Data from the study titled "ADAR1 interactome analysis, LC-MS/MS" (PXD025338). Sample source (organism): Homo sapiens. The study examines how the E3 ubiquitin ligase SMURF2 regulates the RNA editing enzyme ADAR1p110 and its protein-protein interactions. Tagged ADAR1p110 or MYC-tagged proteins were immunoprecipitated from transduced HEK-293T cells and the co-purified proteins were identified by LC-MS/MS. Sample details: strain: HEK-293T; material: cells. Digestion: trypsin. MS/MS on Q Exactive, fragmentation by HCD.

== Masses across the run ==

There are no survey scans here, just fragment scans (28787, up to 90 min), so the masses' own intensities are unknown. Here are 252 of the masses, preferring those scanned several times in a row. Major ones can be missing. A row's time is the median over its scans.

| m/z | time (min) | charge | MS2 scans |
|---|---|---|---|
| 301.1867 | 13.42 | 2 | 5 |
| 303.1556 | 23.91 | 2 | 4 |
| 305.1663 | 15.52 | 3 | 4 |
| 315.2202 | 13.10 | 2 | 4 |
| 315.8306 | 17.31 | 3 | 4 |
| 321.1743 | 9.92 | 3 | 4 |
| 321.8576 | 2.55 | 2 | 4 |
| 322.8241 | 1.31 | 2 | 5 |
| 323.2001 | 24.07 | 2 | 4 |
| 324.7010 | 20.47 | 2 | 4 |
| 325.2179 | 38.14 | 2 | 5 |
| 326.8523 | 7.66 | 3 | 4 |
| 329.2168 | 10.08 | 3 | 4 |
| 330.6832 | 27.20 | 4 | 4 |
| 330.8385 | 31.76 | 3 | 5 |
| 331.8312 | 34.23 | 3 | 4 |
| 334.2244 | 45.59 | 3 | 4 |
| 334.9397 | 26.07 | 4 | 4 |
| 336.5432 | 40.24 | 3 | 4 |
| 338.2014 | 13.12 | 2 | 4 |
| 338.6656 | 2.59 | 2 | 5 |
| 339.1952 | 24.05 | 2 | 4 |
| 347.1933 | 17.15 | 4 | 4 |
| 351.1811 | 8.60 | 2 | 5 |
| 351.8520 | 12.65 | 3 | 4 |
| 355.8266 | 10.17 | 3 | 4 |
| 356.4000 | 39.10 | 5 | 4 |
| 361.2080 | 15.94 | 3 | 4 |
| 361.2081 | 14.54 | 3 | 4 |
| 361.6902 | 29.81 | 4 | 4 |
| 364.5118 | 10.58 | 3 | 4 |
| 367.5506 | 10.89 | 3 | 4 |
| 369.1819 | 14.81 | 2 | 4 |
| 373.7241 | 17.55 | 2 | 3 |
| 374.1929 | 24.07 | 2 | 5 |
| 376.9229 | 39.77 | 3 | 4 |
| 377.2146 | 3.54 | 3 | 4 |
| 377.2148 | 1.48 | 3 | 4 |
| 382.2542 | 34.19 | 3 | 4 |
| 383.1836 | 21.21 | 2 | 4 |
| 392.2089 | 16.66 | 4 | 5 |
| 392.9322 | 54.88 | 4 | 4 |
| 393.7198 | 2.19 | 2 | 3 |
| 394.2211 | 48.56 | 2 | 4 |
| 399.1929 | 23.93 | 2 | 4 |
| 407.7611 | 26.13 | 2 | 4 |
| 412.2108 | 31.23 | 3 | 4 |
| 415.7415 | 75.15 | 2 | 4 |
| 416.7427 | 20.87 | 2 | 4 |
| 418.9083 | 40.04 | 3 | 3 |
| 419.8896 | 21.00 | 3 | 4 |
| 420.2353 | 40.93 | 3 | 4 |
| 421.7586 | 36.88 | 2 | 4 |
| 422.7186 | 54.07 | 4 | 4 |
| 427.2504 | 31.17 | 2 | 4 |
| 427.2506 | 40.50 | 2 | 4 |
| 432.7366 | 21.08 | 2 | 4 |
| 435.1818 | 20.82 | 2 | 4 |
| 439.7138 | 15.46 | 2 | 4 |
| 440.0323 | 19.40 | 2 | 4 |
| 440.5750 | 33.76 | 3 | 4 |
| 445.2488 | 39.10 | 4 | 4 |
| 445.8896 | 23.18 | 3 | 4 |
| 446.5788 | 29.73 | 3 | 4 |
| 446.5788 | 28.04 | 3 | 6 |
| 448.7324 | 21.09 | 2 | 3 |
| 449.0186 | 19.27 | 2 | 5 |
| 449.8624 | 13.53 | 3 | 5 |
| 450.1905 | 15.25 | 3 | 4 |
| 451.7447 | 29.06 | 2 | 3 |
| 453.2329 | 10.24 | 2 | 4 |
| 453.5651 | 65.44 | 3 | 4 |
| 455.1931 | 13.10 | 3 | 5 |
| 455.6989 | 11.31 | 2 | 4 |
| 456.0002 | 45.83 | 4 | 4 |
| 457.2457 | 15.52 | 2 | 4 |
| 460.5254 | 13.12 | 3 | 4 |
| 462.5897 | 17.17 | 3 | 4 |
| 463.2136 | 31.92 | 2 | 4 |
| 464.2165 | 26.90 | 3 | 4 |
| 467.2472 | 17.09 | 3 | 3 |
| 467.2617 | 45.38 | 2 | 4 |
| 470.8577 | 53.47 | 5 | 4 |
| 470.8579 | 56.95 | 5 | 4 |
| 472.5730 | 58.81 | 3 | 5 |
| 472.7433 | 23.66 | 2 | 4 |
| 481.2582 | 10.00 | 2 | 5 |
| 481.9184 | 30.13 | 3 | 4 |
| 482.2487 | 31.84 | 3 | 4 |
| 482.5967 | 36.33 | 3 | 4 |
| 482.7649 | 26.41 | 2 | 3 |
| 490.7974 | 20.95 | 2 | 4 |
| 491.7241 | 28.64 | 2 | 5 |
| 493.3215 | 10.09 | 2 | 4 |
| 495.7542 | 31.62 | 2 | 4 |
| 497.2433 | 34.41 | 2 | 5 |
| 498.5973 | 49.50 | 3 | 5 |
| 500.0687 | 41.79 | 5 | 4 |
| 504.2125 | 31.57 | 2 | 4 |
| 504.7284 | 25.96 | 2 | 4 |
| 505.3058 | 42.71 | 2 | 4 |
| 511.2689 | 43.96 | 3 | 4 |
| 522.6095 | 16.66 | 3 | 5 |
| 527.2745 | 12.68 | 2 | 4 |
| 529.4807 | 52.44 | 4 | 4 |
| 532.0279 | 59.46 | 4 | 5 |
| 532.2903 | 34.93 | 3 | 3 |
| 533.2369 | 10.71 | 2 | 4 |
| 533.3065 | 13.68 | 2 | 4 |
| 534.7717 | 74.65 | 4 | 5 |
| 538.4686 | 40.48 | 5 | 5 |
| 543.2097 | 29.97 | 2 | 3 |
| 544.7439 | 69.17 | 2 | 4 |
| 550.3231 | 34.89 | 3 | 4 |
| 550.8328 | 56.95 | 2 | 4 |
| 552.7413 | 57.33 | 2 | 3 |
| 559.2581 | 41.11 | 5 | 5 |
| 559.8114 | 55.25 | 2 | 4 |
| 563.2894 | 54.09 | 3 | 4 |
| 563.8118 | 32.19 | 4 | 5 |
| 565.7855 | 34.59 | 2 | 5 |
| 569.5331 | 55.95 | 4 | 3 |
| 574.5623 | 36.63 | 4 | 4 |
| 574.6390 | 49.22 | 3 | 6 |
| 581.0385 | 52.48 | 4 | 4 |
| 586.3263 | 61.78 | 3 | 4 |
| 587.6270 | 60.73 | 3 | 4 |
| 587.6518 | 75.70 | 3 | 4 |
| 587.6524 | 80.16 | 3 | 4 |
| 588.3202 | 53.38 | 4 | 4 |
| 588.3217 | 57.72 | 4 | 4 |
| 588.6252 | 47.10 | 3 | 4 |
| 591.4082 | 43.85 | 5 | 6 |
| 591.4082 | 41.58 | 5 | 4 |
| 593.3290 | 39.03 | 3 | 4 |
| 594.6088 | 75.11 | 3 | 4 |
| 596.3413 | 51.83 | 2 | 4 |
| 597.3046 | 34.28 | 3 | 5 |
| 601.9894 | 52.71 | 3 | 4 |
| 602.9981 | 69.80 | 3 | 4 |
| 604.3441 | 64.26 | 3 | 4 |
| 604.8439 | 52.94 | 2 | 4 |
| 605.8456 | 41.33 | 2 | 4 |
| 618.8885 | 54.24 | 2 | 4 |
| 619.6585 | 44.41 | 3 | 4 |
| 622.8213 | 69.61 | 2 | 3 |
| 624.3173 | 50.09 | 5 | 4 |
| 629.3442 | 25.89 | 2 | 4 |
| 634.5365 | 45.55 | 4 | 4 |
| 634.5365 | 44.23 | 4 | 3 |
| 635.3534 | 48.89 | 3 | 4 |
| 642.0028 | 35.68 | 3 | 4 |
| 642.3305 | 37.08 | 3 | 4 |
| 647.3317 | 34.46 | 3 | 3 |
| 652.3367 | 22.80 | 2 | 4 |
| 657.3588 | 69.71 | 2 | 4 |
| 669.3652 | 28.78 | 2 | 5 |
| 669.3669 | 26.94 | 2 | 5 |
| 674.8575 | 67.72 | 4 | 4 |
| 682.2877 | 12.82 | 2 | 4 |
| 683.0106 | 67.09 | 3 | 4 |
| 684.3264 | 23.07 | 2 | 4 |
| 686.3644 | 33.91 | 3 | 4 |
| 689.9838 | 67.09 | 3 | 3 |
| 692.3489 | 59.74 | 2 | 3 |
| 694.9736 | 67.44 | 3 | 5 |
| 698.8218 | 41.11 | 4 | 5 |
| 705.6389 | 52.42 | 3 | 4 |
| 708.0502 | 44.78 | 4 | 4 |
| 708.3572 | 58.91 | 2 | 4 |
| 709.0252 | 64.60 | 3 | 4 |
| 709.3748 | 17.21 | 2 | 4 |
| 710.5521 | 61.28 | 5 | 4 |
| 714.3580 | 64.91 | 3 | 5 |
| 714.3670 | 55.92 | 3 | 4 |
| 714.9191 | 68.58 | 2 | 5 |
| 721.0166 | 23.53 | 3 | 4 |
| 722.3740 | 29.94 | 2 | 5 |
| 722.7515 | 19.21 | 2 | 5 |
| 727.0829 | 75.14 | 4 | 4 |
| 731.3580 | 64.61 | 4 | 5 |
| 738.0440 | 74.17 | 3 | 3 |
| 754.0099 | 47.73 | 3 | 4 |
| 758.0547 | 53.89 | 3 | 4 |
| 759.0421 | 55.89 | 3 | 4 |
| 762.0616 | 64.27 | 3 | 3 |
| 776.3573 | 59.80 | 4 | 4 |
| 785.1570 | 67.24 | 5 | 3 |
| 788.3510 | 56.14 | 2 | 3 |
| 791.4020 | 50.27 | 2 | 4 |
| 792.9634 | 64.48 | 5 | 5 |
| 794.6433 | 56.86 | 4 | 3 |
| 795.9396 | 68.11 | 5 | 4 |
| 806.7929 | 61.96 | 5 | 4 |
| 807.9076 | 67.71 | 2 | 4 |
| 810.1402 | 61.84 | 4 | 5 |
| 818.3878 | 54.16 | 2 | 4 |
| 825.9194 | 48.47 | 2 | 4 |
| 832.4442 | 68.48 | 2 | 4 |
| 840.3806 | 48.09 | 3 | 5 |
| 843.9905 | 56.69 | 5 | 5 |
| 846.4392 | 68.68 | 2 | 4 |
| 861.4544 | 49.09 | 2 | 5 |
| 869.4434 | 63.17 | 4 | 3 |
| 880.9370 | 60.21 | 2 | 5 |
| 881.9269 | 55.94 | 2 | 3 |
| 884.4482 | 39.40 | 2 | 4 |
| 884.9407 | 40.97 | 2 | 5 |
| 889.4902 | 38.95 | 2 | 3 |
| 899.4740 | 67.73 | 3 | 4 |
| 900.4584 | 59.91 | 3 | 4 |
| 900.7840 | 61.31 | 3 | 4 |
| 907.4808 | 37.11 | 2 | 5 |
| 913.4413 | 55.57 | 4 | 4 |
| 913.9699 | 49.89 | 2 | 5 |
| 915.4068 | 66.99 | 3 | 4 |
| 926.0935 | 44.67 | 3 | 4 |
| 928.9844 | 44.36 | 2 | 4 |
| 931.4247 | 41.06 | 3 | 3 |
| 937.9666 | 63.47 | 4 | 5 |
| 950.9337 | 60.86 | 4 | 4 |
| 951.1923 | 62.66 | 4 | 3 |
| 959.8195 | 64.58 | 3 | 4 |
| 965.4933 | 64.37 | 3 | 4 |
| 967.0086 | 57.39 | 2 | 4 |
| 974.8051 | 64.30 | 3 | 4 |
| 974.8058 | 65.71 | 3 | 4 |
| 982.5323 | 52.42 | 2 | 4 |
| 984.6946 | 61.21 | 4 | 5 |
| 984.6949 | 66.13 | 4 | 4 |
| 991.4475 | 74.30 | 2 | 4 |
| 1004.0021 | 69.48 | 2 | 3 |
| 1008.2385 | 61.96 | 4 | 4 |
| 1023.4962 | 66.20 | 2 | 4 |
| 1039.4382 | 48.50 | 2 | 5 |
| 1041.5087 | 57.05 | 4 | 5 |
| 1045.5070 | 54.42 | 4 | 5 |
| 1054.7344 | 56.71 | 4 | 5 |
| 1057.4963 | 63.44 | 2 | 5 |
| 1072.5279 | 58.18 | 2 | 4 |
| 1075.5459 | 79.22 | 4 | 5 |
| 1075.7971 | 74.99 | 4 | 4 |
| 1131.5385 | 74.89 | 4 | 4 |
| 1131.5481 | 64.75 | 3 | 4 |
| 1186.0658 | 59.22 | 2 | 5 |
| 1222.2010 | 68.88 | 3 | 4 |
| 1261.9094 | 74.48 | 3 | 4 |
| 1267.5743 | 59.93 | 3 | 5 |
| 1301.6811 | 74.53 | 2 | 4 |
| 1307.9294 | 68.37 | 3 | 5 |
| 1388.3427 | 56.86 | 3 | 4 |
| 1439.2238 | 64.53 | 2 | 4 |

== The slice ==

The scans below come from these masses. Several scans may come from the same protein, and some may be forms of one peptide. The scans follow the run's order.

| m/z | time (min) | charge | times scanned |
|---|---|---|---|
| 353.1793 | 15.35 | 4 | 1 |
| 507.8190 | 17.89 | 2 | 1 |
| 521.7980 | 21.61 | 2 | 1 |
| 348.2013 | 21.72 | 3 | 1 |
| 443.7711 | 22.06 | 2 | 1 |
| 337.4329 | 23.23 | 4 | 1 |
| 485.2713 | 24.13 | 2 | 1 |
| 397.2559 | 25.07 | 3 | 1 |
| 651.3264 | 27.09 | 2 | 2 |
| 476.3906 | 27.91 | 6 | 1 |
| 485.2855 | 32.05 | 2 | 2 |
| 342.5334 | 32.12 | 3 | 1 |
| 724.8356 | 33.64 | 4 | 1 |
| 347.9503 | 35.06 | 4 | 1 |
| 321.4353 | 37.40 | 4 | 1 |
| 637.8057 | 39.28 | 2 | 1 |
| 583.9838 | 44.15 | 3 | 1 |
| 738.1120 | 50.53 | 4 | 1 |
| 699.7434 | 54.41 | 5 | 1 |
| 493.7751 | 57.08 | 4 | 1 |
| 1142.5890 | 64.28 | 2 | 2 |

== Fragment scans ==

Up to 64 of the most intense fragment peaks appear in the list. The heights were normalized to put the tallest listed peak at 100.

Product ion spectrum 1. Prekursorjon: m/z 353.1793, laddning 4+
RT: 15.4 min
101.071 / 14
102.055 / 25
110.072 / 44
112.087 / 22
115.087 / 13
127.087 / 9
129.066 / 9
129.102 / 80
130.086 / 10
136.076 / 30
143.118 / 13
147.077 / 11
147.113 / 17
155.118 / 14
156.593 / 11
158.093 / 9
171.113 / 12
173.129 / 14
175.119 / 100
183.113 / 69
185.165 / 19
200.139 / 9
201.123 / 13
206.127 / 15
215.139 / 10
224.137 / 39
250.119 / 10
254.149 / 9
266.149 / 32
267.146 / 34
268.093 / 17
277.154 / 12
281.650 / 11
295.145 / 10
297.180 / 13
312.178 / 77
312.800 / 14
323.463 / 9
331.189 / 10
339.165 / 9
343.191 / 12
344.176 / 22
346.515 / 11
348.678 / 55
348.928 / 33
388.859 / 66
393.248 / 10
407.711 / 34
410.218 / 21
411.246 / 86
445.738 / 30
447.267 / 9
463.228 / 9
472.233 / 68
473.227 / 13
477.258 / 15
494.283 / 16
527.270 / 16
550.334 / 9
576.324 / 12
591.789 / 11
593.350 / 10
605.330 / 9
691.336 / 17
Top hit: QVEYAKEDGSKR 90%
Peak assignments: a1 101.07; imm. E 102.06; imm. R-NH3 112.09; imm. Y 136.08; y1-NH3 158.09; y1 175.12; a2 200.14; y4²⁺ 224.14; y5²⁺ 281.65; b3-H2O 339.17; p-H2O⁴⁺ 348.68; p-NH3⁴⁺ 348.93; y7²⁺ 410.22; y8²⁺ 445.74; y4 447.27; y9²⁺ 527.27; y10²⁺ 591.79; y6 691.34

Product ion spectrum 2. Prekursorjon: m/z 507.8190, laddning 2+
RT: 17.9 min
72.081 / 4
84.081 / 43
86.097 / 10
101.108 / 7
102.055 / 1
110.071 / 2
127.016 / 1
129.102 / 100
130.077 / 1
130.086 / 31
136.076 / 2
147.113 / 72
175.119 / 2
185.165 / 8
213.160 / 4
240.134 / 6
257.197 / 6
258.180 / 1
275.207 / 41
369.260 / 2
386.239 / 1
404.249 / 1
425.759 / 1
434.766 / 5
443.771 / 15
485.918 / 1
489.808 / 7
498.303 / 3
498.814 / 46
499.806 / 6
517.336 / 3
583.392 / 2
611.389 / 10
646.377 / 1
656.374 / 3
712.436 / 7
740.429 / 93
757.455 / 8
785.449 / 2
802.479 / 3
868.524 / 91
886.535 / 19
Top hit: LVRELEKK 99%
Peak assignments: imm. V 72.08; imm. K-NH3 84.08; imm. L/I 86.10; imm. K 101.11; imm. E 102.06; y1-H2O 129.10; y1-NH3 130.09; y1 147.11; a2 185.17; b2 213.16; y2-H2O 257.20; y2-NH3 258.18; y2 275.21; b3 369.26; y3-H2O 386.24; y3 404.25; b7-H2O²⁺ 425.76; b7²⁺ 434.77; b4 498.30; p-H2O²⁺ 498.81; y4 517.34; a5 583.39; b5 611.39; y5 646.38; a6 712.44; b6 740.43; y6-NH3 785.45; y6 802.48; b7 868.52

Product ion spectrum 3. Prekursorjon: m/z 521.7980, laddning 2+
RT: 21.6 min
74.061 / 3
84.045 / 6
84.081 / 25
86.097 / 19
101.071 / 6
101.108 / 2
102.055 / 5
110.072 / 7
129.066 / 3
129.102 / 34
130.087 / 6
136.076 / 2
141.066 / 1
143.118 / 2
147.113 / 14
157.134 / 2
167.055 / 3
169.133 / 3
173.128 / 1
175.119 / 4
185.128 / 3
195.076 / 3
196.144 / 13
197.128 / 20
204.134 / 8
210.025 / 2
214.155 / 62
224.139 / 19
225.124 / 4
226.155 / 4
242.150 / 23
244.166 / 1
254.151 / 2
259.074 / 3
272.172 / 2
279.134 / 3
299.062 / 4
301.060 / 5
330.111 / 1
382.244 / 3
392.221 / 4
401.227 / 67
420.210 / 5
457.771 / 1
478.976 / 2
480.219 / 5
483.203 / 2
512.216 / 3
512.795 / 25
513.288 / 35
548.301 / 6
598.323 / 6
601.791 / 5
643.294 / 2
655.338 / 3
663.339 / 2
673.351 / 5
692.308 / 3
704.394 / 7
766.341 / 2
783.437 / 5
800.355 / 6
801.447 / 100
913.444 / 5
Top hit: QLPGVKSEGK 99%
Peak assignments: imm. E-H2O 84.05; imm. K-NH3 84.08; imm. L/I 86.10; a1 101.07; imm. K 101.11; imm. E 102.06; y1-H2O 129.10; y1-NH3 130.09; y1 147.11; y2 204.13; a2 214.16; b2-H2O 224.14; b2-NH3 225.12; b2 242.15; internal-PGV 254.15; internal-PGVK 382.24; y8-H2O²⁺ 392.22; y8²⁺ 401.23; y4 420.21; y9²⁺ 457.77; p-H2O²⁺ 512.80; p-NH3²⁺ 513.29; y5 548.30; internal-PGVKSE 598.32; y7 704.39; y8-H2O 783.44; y8 801.45

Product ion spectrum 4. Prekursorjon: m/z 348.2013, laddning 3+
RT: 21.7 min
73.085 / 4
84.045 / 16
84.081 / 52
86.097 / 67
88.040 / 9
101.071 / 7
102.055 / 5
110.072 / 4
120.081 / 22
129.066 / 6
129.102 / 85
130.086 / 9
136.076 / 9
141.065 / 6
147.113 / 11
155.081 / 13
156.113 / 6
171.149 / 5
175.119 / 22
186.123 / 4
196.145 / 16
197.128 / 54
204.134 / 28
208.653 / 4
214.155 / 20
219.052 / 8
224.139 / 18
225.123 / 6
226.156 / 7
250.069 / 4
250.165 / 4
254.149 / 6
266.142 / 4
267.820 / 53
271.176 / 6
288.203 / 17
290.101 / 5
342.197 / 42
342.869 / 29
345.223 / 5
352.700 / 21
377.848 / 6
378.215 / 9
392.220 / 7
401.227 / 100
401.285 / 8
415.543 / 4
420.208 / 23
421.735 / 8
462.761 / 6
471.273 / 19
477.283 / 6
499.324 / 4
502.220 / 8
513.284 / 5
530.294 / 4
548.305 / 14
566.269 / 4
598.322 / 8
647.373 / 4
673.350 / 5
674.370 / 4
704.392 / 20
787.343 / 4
The same neutral mass as scan 3, in a different charge state and at about the same time. Recurring here: that scan's y1, y2, y4, y5, y7 and y8²⁺.
Top hit: QLPGVKSEGK 99%
Peak assignments: imm. E-H2O 84.05; imm. K-NH3 84.08; imm. L/I 86.10; a1 101.07; imm. E 102.06; y1-H2O 129.10; y1-NH3 130.09; y1 147.11; internal-PG 155.08; y2-H2O 186.12; y2 204.13; a2 214.16; b2-H2O 224.14; b2-NH3 225.12; internal-PGV 254.15; y5-NH3²⁺ 266.14; y8³⁺ 267.82; p-H2O³⁺ 342.20; y7²⁺ 352.70; b4-H2O 378.22; y8-H2O²⁺ 392.22; y8²⁺ 401.23; y4 420.21; b5-H2O 477.28; y5-H2O 530.29; y5 548.31; internal-PGVKSE 598.32; y6 647.37; y7 704.39

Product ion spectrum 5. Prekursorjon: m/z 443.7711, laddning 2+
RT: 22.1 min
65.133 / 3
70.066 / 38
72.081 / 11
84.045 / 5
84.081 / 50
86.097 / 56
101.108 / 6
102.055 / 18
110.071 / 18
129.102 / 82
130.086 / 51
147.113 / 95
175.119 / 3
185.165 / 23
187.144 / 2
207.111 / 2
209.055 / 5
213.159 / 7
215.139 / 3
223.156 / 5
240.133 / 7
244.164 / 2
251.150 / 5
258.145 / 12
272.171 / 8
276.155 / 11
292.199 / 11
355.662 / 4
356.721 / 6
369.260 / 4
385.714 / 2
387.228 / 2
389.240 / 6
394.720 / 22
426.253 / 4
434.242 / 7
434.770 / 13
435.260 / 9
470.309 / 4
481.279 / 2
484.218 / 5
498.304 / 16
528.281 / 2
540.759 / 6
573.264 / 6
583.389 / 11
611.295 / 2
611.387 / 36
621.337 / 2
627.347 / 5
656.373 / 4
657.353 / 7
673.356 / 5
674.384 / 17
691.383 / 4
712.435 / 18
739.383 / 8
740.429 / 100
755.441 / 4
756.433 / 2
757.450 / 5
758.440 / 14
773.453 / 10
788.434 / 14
Against scan 2, the neutral mass is about 128.10 Da lighter. Recurring here: scan 2's b2, b3, b4, b5, b6 and y1. Shifted by that mass: that scan's y3 to 276.16 (y2 here), y4 to 389.24 (y3 here), y6 to 674.38 (y5 here).
Top hit: LVRELEK 99%
Peak assignments: imm. V 72.08; imm. E-H2O 84.05; imm. K-NH3 84.08; imm. L/I 86.10; imm. K 101.11; imm. E 102.06; y1-H2O 129.10; y1-NH3 130.09; y1 147.11; a2 185.17; b2 213.16; y2-H2O 258.15; y2 276.16; b3 369.26; y6²⁺ 387.23; y3 389.24; p-H2O²⁺ 434.77; p-NH3²⁺ 435.26; a4 470.31; b4-NH3 481.28; b4 498.30; internal-RELE 528.28; a5 583.39; b5 611.39; y5-H2O 656.37; y5-NH3 657.35; y5 674.38; a6 712.44; b6 740.43; y6-H2O 755.44; y6-NH3 756.43; y6 773.45

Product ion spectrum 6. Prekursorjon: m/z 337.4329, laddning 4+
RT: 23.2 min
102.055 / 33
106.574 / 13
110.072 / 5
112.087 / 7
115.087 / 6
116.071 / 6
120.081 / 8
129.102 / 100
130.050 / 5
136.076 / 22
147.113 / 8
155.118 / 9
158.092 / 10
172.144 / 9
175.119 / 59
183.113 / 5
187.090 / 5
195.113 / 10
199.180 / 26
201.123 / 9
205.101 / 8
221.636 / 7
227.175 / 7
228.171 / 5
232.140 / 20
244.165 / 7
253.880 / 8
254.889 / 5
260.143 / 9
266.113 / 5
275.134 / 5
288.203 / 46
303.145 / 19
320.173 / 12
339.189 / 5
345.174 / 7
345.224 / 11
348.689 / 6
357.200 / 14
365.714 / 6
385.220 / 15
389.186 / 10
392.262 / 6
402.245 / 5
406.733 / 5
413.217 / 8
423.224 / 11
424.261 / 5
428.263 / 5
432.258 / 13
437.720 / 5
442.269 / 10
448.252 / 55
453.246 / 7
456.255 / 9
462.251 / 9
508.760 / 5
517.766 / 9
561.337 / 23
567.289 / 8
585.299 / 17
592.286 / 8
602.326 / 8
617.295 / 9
Top hit: KMEEVKEANIR 99%
Peak assignments: imm. E 102.06; imm. R-NH3 112.09; y1-NH3 158.09; y1 175.12; b2 260.14; y2 288.20; y6-NH3²⁺ 357.20; y6²⁺ 365.71; y3-NH3 385.22; b3 389.19; y3 402.25; y7-NH3²⁺ 406.73; b7²⁺ 437.72; y4-NH3 456.26; y5-NH3 585.30; y5 602.33; b5 617.30

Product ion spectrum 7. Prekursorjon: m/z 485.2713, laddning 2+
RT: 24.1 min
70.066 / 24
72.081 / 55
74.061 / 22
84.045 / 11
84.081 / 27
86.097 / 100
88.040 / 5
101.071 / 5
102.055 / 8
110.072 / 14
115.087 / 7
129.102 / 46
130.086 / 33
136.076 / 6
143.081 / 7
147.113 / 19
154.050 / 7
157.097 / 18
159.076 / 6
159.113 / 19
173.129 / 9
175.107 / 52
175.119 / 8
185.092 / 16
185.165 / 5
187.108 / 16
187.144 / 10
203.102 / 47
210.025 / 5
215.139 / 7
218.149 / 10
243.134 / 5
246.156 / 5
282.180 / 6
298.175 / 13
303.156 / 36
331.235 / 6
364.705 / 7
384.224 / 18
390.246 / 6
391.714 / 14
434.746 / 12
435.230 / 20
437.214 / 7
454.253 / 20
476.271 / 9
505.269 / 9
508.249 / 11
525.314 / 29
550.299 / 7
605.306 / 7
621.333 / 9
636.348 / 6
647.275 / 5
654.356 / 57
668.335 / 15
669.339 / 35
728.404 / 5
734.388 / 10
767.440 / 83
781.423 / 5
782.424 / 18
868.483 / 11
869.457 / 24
Top hit: TTLEGHLAK 99%
Peak assignments: a1 74.06; imm. E-H2O 84.05; imm. K-NH3 84.08; imm. L/I 86.10; imm. E 102.06; imm. H 110.07; y1-H2O 129.10; y1-NH3 130.09; y1 147.11; a2 175.11; b2-H2O 185.09; internal-TL-CO 187.14; b2 203.10; internal-TL 215.14; y2 218.15; internal-LE 243.13; b3-H2O 298.18; y3 331.24; y7²⁺ 384.22; y8²⁺ 434.75; internal-LEGH 437.21; p-H2O²⁺ 476.27; y5 525.31; y6-H2O 636.35; y6 654.36; b7-H2O 734.39; y7 767.44; y8 868.48
Another precursor seems to contribute: VSIYDSKR, 2+, precursor 484.26. Ions: y1 175.12; b2 187.11; y3 390.25; y4 505.27; y5 668.34; y6 781.42

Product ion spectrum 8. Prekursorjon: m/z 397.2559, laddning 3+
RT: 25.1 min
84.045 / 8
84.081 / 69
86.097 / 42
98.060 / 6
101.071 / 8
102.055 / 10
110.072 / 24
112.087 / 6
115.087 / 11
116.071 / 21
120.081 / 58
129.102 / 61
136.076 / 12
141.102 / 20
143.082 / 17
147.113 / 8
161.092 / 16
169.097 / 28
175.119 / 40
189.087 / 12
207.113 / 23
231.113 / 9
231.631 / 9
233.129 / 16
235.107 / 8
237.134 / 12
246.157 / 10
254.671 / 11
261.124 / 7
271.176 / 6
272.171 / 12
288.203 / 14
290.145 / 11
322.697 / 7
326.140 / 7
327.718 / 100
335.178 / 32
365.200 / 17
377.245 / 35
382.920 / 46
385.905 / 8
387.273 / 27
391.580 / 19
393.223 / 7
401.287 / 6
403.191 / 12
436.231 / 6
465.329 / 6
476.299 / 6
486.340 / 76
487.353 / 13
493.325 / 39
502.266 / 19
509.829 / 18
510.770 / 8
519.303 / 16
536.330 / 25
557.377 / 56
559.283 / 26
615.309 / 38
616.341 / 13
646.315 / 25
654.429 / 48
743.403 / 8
Top hit: KK[Carbamyl]VHPAVVIR 45%; else K[Carbamyl]KVHPAVVIR 30%; else [Carbamyl]-KKVHPAVVIR 5%; else anything else 20%
Peak assignments for the leading candidate: imm. K-NH3 84.08; imm. L/I 86.10; imm. H 110.07; imm. R-NH3 112.09; y1 175.12; y2-NH3 271.18; y2 288.20; y6²⁺ 327.72; y3 387.27; p-NH3³⁺ 391.58; y4 486.34; b4-NH3 519.30; b4 536.33; y5 557.38; y6 654.43

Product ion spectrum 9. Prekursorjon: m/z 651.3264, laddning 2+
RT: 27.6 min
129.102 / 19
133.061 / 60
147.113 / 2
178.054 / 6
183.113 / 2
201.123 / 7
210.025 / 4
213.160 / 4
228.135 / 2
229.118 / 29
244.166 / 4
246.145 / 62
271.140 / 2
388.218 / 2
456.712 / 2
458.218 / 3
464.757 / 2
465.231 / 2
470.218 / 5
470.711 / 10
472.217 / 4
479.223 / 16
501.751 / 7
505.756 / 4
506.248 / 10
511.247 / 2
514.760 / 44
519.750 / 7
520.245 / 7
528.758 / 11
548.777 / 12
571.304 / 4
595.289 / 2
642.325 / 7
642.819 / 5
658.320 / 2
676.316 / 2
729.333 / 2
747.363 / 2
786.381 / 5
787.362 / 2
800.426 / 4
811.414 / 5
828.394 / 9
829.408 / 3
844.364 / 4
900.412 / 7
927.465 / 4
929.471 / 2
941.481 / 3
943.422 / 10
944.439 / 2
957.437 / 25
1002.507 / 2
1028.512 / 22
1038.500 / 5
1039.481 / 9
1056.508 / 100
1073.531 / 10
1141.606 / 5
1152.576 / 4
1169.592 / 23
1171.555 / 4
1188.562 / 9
Top hit: IDGSERQNGVLN 99%
Peak assignments: y1 133.06; a2 201.12; internal-VL 213.16; y2-H2O 228.14; b2 229.12; y2 246.15; internal-NGV 271.14; b9-H2O²⁺ 470.22; b9-NH3²⁺ 470.71; b9²⁺ 479.22; b10-H2O²⁺ 519.75; b10-NH3²⁺ 520.25; b10²⁺ 528.76; p-H2O²⁺ 642.33; p-NH3²⁺ 642.82; b6 658.32; b7 786.38; b8 900.41; y8 929.47; b9 957.44; a10 1028.51; b10-H2O 1038.50; b10-NH3 1039.48; b10 1056.51; y10 1073.53; b11-NH3 1152.58; b11 1169.59; y11 1188.56

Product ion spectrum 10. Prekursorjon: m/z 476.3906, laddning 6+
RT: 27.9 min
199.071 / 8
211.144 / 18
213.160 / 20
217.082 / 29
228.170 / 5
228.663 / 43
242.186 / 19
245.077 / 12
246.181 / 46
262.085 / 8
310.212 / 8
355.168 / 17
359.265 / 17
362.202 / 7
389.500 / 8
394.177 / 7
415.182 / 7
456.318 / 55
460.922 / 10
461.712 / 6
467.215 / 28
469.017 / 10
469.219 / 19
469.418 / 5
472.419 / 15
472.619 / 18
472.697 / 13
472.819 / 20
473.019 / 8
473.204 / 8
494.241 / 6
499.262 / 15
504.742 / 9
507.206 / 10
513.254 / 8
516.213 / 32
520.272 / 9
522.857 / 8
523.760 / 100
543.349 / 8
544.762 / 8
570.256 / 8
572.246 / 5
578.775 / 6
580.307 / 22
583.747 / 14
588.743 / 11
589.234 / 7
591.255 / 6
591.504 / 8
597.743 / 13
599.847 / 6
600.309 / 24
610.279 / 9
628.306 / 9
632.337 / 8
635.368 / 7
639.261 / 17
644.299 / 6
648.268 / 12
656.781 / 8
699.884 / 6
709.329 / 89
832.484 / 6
Top hit: DEYERHNSYTC[Carbamidomethyl]EATHKTSTSPIVK 99%
Peak assignments: a2 217.08; y2-H2O 228.17; y4²⁺ 228.66; b2 245.08; y2 246.18; internal-PIV 310.21; y3 359.27; y4 456.32; b7²⁺ 472.70; b8-H2O²⁺ 507.21; b8²⁺ 516.21; y14³⁺ 520.27; y5 543.35; b9-H2O²⁺ 588.74; b9-NH3²⁺ 589.23; b9²⁺ 597.74; y11²⁺ 599.85; y12²⁺ 635.37; b10-H2O²⁺ 639.26; b10²⁺ 648.27; y13²⁺ 699.88; y8 832.48

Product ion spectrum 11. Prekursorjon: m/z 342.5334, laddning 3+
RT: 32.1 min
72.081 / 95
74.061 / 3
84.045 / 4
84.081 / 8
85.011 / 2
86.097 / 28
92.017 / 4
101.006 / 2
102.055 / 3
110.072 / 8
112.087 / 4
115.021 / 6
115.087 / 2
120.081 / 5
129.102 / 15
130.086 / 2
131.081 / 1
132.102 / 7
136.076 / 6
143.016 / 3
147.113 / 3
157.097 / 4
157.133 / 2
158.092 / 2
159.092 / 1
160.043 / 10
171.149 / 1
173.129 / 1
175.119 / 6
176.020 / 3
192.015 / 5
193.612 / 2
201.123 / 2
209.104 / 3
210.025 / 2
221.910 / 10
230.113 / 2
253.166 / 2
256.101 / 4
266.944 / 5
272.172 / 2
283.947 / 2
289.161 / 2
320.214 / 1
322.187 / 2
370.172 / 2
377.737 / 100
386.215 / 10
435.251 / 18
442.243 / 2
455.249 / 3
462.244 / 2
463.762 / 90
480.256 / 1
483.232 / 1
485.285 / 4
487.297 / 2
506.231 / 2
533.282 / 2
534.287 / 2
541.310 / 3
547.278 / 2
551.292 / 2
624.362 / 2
Top hit: VGDLRVPGGR 99%
Peak assignments: imm. V 72.08; imm. L/I 86.10; imm. R-NH3 112.09; a2 129.10; b2 157.10; y1-NH3 158.09; y1 175.12; y4²⁺ 193.61; y3 289.16; y7²⁺ 377.74; y4 386.22; y8²⁺ 435.25; internal-GDLR 442.24; y9-NH3²⁺ 455.25; y9²⁺ 463.76; y5 485.29; b5 541.31; y6-NH3 624.36

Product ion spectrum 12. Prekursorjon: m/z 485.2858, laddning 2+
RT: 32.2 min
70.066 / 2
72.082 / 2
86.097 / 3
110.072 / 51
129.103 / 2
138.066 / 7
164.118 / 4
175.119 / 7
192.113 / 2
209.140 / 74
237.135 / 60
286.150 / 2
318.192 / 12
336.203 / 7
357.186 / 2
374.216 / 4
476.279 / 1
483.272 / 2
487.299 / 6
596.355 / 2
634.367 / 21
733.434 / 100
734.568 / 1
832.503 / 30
Top hit: HVVFIAQR 99%
Peak assignments: imm. V 72.08; imm. L/I 86.10; imm. H 110.07; y1 175.12; a2 209.14; b2 237.14; y2-NH3 286.15; b3-H2O 318.19; b3 336.20; y3-NH3 357.19; y3 374.22; p-H2O²⁺ 476.28; b4 483.27; y4 487.30; b5 596.36; y5 634.37; y6 733.43; y7 832.50

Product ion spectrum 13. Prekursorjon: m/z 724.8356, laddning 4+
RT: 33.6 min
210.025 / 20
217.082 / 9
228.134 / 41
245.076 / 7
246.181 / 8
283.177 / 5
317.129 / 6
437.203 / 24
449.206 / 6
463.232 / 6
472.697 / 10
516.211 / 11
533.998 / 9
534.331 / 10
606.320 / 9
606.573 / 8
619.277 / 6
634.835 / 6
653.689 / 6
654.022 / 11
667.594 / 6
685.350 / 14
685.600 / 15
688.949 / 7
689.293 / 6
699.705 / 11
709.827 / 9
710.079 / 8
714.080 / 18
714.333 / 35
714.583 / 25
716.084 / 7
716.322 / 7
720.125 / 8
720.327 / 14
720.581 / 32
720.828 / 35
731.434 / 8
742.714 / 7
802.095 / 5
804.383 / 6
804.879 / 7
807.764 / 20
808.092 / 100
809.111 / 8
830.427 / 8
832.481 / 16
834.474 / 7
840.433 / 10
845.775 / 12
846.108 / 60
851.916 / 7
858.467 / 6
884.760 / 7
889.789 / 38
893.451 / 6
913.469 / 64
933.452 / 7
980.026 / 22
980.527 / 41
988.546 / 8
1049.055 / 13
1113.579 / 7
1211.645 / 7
Top hit: DEYERHNSYTC[Carbamidomethyl]EATHK[Carbamyl]TSTSPIVK 30%; else anything else 70%
Peak assignments: a2 217.08; b2 245.08; y2 246.18; b7²⁺ 472.70; b8²⁺ 516.21; b16³⁺ 688.95; p-H2O⁴⁺ 720.33; p-NH3⁴⁺ 720.58; p-NH3⁴⁺ M+1 720.83; y7 731.43; y8 832.48; y15²⁺ 851.92; y22³⁺ 884.76; y16²⁺ 933.45

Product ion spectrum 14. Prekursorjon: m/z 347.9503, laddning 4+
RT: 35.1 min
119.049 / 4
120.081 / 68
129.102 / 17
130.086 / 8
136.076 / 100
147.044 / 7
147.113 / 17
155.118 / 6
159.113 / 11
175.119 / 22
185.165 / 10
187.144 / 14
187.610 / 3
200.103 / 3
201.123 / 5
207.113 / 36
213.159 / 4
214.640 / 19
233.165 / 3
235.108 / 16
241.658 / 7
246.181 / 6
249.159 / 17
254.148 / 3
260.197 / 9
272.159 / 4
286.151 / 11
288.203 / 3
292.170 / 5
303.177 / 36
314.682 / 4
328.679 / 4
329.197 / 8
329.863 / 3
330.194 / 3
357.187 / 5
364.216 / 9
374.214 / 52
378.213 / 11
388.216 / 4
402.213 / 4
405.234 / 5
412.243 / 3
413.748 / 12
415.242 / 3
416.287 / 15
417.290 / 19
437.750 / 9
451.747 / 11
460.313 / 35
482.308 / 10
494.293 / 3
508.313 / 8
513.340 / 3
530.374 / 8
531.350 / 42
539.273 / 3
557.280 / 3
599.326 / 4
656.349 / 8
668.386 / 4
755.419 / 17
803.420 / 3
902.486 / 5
Relative to scan 12, this peptide measures about 419.22 Da heavier. Recurring here: that scan's y1 and y3. Shifted by that mass: that scan's b2 to 656.35 (b6 here), b3 to 755.42 (b7 here), b4 to 902.49 (b8 here).
Top hit: FSGKHVVFIAQR 99%
Peak assignments: imm. F 120.08; y1 175.12; y3²⁺ 187.61; a2 207.11; b2 235.11; y2-NH3 286.15; y2 303.18; b6²⁺ 328.68; y3-NH3 357.19; y3 374.21; b7²⁺ 378.21; b4-H2O 402.21; b8²⁺ 451.75; b5-H2O 539.27; b5 557.28; b11-NH3²⁺ 599.33; b6 656.35; b7 755.42; b8 902.49

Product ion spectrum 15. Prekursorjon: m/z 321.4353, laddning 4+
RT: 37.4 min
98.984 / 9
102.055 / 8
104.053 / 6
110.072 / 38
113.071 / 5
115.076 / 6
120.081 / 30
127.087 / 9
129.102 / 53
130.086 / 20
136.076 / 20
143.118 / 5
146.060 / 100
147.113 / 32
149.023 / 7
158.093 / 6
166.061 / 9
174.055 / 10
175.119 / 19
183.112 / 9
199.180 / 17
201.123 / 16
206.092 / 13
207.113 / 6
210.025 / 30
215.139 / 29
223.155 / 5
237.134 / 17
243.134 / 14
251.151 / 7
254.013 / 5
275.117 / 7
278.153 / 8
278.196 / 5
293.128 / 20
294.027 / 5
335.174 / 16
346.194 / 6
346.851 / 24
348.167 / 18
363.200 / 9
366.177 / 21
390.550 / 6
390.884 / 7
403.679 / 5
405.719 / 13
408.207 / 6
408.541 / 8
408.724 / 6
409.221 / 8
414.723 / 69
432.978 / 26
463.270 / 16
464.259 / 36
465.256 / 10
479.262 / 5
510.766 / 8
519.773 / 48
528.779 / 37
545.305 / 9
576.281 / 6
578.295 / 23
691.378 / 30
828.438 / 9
Top hit: ILEVHIDKGMK 99%
Peak assignments: imm. E 102.06; imm. M 104.05; imm. H 110.07; y1-H2O 129.10; y1-NH3 130.09; y1 147.11; a2 199.18; y2 278.15; y3 335.17; y6²⁺ 346.19; internal-EVH-H2O 348.17; internal-EVH 366.18; y10³⁺ 390.55; y10³⁺ M+1 390.88; y7-H2O²⁺ 405.72; y7²⁺ 414.72; y4 463.27; y8²⁺ 464.26; internal-LEVH 479.26; y9-H2O²⁺ 519.77; y9²⁺ 528.78; y5 578.30; y6 691.38; y7 828.44

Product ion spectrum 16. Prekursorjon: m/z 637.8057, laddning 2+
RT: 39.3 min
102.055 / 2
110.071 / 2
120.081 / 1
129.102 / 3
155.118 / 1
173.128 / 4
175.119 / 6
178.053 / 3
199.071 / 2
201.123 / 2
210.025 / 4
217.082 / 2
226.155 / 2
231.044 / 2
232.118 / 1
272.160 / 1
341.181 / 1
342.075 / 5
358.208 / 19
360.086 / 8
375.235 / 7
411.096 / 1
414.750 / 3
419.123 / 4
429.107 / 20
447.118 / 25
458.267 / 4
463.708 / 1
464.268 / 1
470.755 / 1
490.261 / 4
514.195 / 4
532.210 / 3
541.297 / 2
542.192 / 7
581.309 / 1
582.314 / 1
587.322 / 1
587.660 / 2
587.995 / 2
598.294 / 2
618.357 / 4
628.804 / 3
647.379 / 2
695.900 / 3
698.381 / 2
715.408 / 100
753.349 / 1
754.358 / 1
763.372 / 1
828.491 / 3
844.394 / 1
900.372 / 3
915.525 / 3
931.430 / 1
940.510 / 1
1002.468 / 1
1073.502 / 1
Top hit: C[Pyro-carbamidomethyl]SESIPKDSLR 75%; else anything else 25%
Peak assignments: imm. E 102.06; internal-SI-CO 173.13; y1 175.12; internal-SE-H2O 199.07; internal-SI 201.12; internal-SE 217.08; internal-PK 226.16; b2 231.04; internal-PKD 341.18; b3-H2O 342.08; y6²⁺ 358.21; b3 360.09; y3 375.24; y7²⁺ 414.75; a4 419.12; b4-H2O 429.11; b4 447.12; y8²⁺ 458.27; y4 490.26; internal-PKDSL 541.30; b5-H2O 542.19; y5 618.36; p-H2O²⁺ 628.80; y6-NH3 698.38; y6 715.41; y7 828.49; b8 900.37; y8 915.53

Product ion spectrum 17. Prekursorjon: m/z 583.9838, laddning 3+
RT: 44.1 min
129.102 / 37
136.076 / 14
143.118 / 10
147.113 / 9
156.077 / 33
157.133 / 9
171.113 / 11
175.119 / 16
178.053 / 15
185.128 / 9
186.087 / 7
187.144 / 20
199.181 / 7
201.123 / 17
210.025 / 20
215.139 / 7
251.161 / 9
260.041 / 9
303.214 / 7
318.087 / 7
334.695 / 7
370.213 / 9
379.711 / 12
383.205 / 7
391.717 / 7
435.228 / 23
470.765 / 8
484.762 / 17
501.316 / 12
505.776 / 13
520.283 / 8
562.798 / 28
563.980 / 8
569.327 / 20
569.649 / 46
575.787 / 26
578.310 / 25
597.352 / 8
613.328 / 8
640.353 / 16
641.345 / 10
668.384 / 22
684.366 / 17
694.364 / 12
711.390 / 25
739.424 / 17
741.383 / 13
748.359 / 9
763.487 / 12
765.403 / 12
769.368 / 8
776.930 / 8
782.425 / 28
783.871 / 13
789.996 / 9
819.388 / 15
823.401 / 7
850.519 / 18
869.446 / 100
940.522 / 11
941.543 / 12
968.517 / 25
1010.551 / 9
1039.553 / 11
Top hit: GQLTPGRGLTQGPQNPK picked at isotope +1 25%; else anything else 75%
Peak assignments: y1-H2O 129.10; y1 147.11; b2 186.09; y8²⁺ 435.23; y10²⁺ 520.28; y8 869.45; y10 1039.55

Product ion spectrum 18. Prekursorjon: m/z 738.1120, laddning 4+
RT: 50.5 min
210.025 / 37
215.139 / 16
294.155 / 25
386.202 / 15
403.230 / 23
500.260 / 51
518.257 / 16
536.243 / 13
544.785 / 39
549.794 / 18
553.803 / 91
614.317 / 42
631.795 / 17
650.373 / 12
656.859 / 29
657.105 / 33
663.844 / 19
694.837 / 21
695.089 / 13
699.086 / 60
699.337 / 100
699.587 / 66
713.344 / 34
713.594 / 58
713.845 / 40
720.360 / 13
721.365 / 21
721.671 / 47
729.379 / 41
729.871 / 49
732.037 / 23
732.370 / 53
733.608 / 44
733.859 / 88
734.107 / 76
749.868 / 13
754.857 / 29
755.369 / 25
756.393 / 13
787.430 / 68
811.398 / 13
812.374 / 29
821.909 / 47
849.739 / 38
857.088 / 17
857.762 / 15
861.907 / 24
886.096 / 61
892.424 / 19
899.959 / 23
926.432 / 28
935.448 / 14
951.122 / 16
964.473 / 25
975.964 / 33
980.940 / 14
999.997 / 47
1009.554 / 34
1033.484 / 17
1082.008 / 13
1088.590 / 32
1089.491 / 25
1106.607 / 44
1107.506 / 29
Top hit: VGHSIRHPDVEVDGFSELRWDDQQK 99%
Peak assignments: b3 294.16; y3-NH3 386.20; y3 403.23; b9²⁺ 500.26; y4 518.26; y8²⁺ 544.79; b10²⁺ 549.79; b11²⁺ 614.32; b6 650.37; b12²⁺ 663.84; y23⁴⁺ 699.09; y23⁴⁺ M+1 699.34; y23⁴⁺ M+2 699.59; y24⁴⁺ 713.34; y24⁴⁺ M+1 713.59; y24⁴⁺ M+2 713.85; b13²⁺ 721.37; y18³⁺ 721.67; p-H2O⁴⁺ 733.61; p-NH3⁴⁺ 733.86; p-NH3⁴⁺ M+1 734.11; b14²⁺ 749.87; y12²⁺ 754.86; b7 787.43; b21³⁺ 811.40; y13²⁺ 812.37; b22³⁺ 849.74; y21³⁺ 857.09; y14²⁺ 861.91; y22³⁺ 886.10; b23³⁺ 892.42; y15²⁺ 926.43; y16²⁺ 975.96; y17²⁺ 1033.48; y18²⁺ 1082.01

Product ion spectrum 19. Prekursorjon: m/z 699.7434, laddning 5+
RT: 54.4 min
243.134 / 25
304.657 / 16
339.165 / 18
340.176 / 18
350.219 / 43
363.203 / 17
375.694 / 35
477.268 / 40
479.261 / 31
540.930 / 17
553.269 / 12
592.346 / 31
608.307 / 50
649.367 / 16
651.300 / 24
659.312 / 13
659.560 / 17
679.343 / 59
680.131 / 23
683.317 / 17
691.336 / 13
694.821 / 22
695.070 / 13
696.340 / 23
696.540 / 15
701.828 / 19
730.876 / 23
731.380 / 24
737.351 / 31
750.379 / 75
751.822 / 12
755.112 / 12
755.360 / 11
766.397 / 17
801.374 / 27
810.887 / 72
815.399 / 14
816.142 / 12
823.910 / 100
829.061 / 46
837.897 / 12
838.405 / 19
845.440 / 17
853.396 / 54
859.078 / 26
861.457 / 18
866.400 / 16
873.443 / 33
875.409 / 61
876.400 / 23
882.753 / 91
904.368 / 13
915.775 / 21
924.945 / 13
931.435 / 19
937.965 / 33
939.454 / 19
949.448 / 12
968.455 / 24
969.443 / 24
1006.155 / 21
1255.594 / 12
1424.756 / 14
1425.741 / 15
Top hit: unidentified

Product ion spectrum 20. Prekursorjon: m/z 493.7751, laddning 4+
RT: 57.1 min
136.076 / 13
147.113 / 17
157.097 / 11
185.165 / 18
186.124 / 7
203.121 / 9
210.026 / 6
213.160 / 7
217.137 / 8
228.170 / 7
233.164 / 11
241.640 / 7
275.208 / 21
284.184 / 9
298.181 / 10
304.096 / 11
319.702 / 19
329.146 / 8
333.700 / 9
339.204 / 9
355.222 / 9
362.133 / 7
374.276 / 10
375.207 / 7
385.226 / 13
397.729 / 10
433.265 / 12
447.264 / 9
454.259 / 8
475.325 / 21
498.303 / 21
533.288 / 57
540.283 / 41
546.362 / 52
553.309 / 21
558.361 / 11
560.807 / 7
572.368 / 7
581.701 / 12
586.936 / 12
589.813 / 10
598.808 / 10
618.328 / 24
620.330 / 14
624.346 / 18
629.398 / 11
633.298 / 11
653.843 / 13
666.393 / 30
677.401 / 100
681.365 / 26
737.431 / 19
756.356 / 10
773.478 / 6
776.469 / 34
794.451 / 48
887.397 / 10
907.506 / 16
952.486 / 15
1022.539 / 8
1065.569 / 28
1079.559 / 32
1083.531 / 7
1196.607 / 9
Top hit: LN[Deamidated]RLPAAGVGDMVMATVKK 90%
Peak assignments: y1 147.11; internal-GV 157.10; internal-VK 228.17; y2 275.21; b5²⁺ 298.18; internal-GDM 304.10; internal-GVGD 329.15; b6²⁺ 333.70; y6²⁺ 339.20; y3 374.28; b8²⁺ 397.73; b9²⁺ 447.26; y8²⁺ 454.26; y4 475.33; b4 498.30; b11²⁺ 533.29; y10²⁺ 540.28; y5 546.36; y11²⁺ 589.81; b12²⁺ 598.81; y12²⁺ 618.33; y18³⁺ 620.33; y13²⁺ 653.84; b6 666.39; y6 677.40; b7 737.43; y7 776.47; b8 794.45; y8 907.51; y9 1022.54; b11 1065.57; y10 1079.56; b12 1196.61

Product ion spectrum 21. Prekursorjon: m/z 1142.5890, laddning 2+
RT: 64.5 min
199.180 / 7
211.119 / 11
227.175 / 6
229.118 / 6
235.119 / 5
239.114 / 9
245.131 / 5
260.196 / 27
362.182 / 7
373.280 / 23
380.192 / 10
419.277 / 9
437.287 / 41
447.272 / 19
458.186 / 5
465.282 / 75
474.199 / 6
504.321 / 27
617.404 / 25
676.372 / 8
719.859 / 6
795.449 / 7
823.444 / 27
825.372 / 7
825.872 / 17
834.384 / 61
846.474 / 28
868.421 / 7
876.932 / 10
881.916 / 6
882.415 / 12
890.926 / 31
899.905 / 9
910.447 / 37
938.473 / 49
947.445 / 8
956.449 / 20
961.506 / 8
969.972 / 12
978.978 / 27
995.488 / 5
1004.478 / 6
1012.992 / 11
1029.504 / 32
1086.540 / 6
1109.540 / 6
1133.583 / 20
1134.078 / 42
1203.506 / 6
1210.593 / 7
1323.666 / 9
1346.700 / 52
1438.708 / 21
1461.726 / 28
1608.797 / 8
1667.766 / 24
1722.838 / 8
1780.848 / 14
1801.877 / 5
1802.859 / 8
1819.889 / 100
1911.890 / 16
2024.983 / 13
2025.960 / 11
Top hit: not identified

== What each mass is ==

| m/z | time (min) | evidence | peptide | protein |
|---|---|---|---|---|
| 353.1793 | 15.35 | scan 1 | QVEYAKEDGSKR | SPIN1 |
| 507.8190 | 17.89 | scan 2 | LVRELEKK | RPS7 |
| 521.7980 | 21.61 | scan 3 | QLPGVKSEGK | PARP1 |
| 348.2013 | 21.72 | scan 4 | QLPGVKSEGK | PARP1 |
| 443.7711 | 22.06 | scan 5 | LVRELEK | RPS7 |
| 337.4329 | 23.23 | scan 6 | KMEEVKEANIR | PARP1 |
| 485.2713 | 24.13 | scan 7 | TTLEGHLAK | KIFC1 |
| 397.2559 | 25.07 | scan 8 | KK[Carbamyl]VHPAVVIR (site uncertain) | RPL23 |
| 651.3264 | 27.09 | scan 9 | IDGSERQNGVLN | - |
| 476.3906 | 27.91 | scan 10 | DEYERHNSYTC[Carbamidomethyl]EATHKTSTSPIVK | - |
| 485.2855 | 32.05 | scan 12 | HVVFIAQR | RPS7 |
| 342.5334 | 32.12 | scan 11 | VGDLRVPGGR | WDR6 |
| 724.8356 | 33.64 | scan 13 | DEYERHNSYTC[Carbamidomethyl]EATHK[Carbamyl]TSTSPIVK (only a guess) | - |
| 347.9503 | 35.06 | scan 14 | FSGKHVVFIAQR | RPS7 |
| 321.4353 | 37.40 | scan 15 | ILEVHIDKGMK | DNAJA1 |
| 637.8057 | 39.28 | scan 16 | C[Pyro-carbamidomethyl]SESIPKDSLR (uncertain) | PARP1, if the peptide is right |
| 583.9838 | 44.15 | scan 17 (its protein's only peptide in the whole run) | GQLTPGRGLTQGPQNPK picked at isotope +1 (only a guess) | ACOT9, if the peptide is right (rests on one peptide) |
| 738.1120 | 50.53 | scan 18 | VGHSIRHPDVEVDGFSELRWDDQQK | PARP1 |
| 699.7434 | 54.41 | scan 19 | unlabelled | - |
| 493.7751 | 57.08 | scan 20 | LN[Deamidated]RLPAAGVGDMVMATVKK | RPL23 |
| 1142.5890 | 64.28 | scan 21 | unlabelled | - |

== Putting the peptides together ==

- Scans 2, 5, 12 and 14: 4 peptides of Small ribosomal subunit protein eS7 (RPS7, P62081). These scans cover residues 79-98 of its 194 residues.
- Scans 3, 4, 6 and 18: 3 peptides of Poly [ADP-ribose] polymerase 1 (PARP1, P09874). These scans cover residues 60-84, 198-207 and 442-452 of its 1014 residues. Scan 16 may belong here too.
- Scans 8 and 20: 2 peptides of Large ribosomal subunit protein uL14 (RPL23, P62829). These scans cover residues 49-67 and 74-83 of its 140 residues.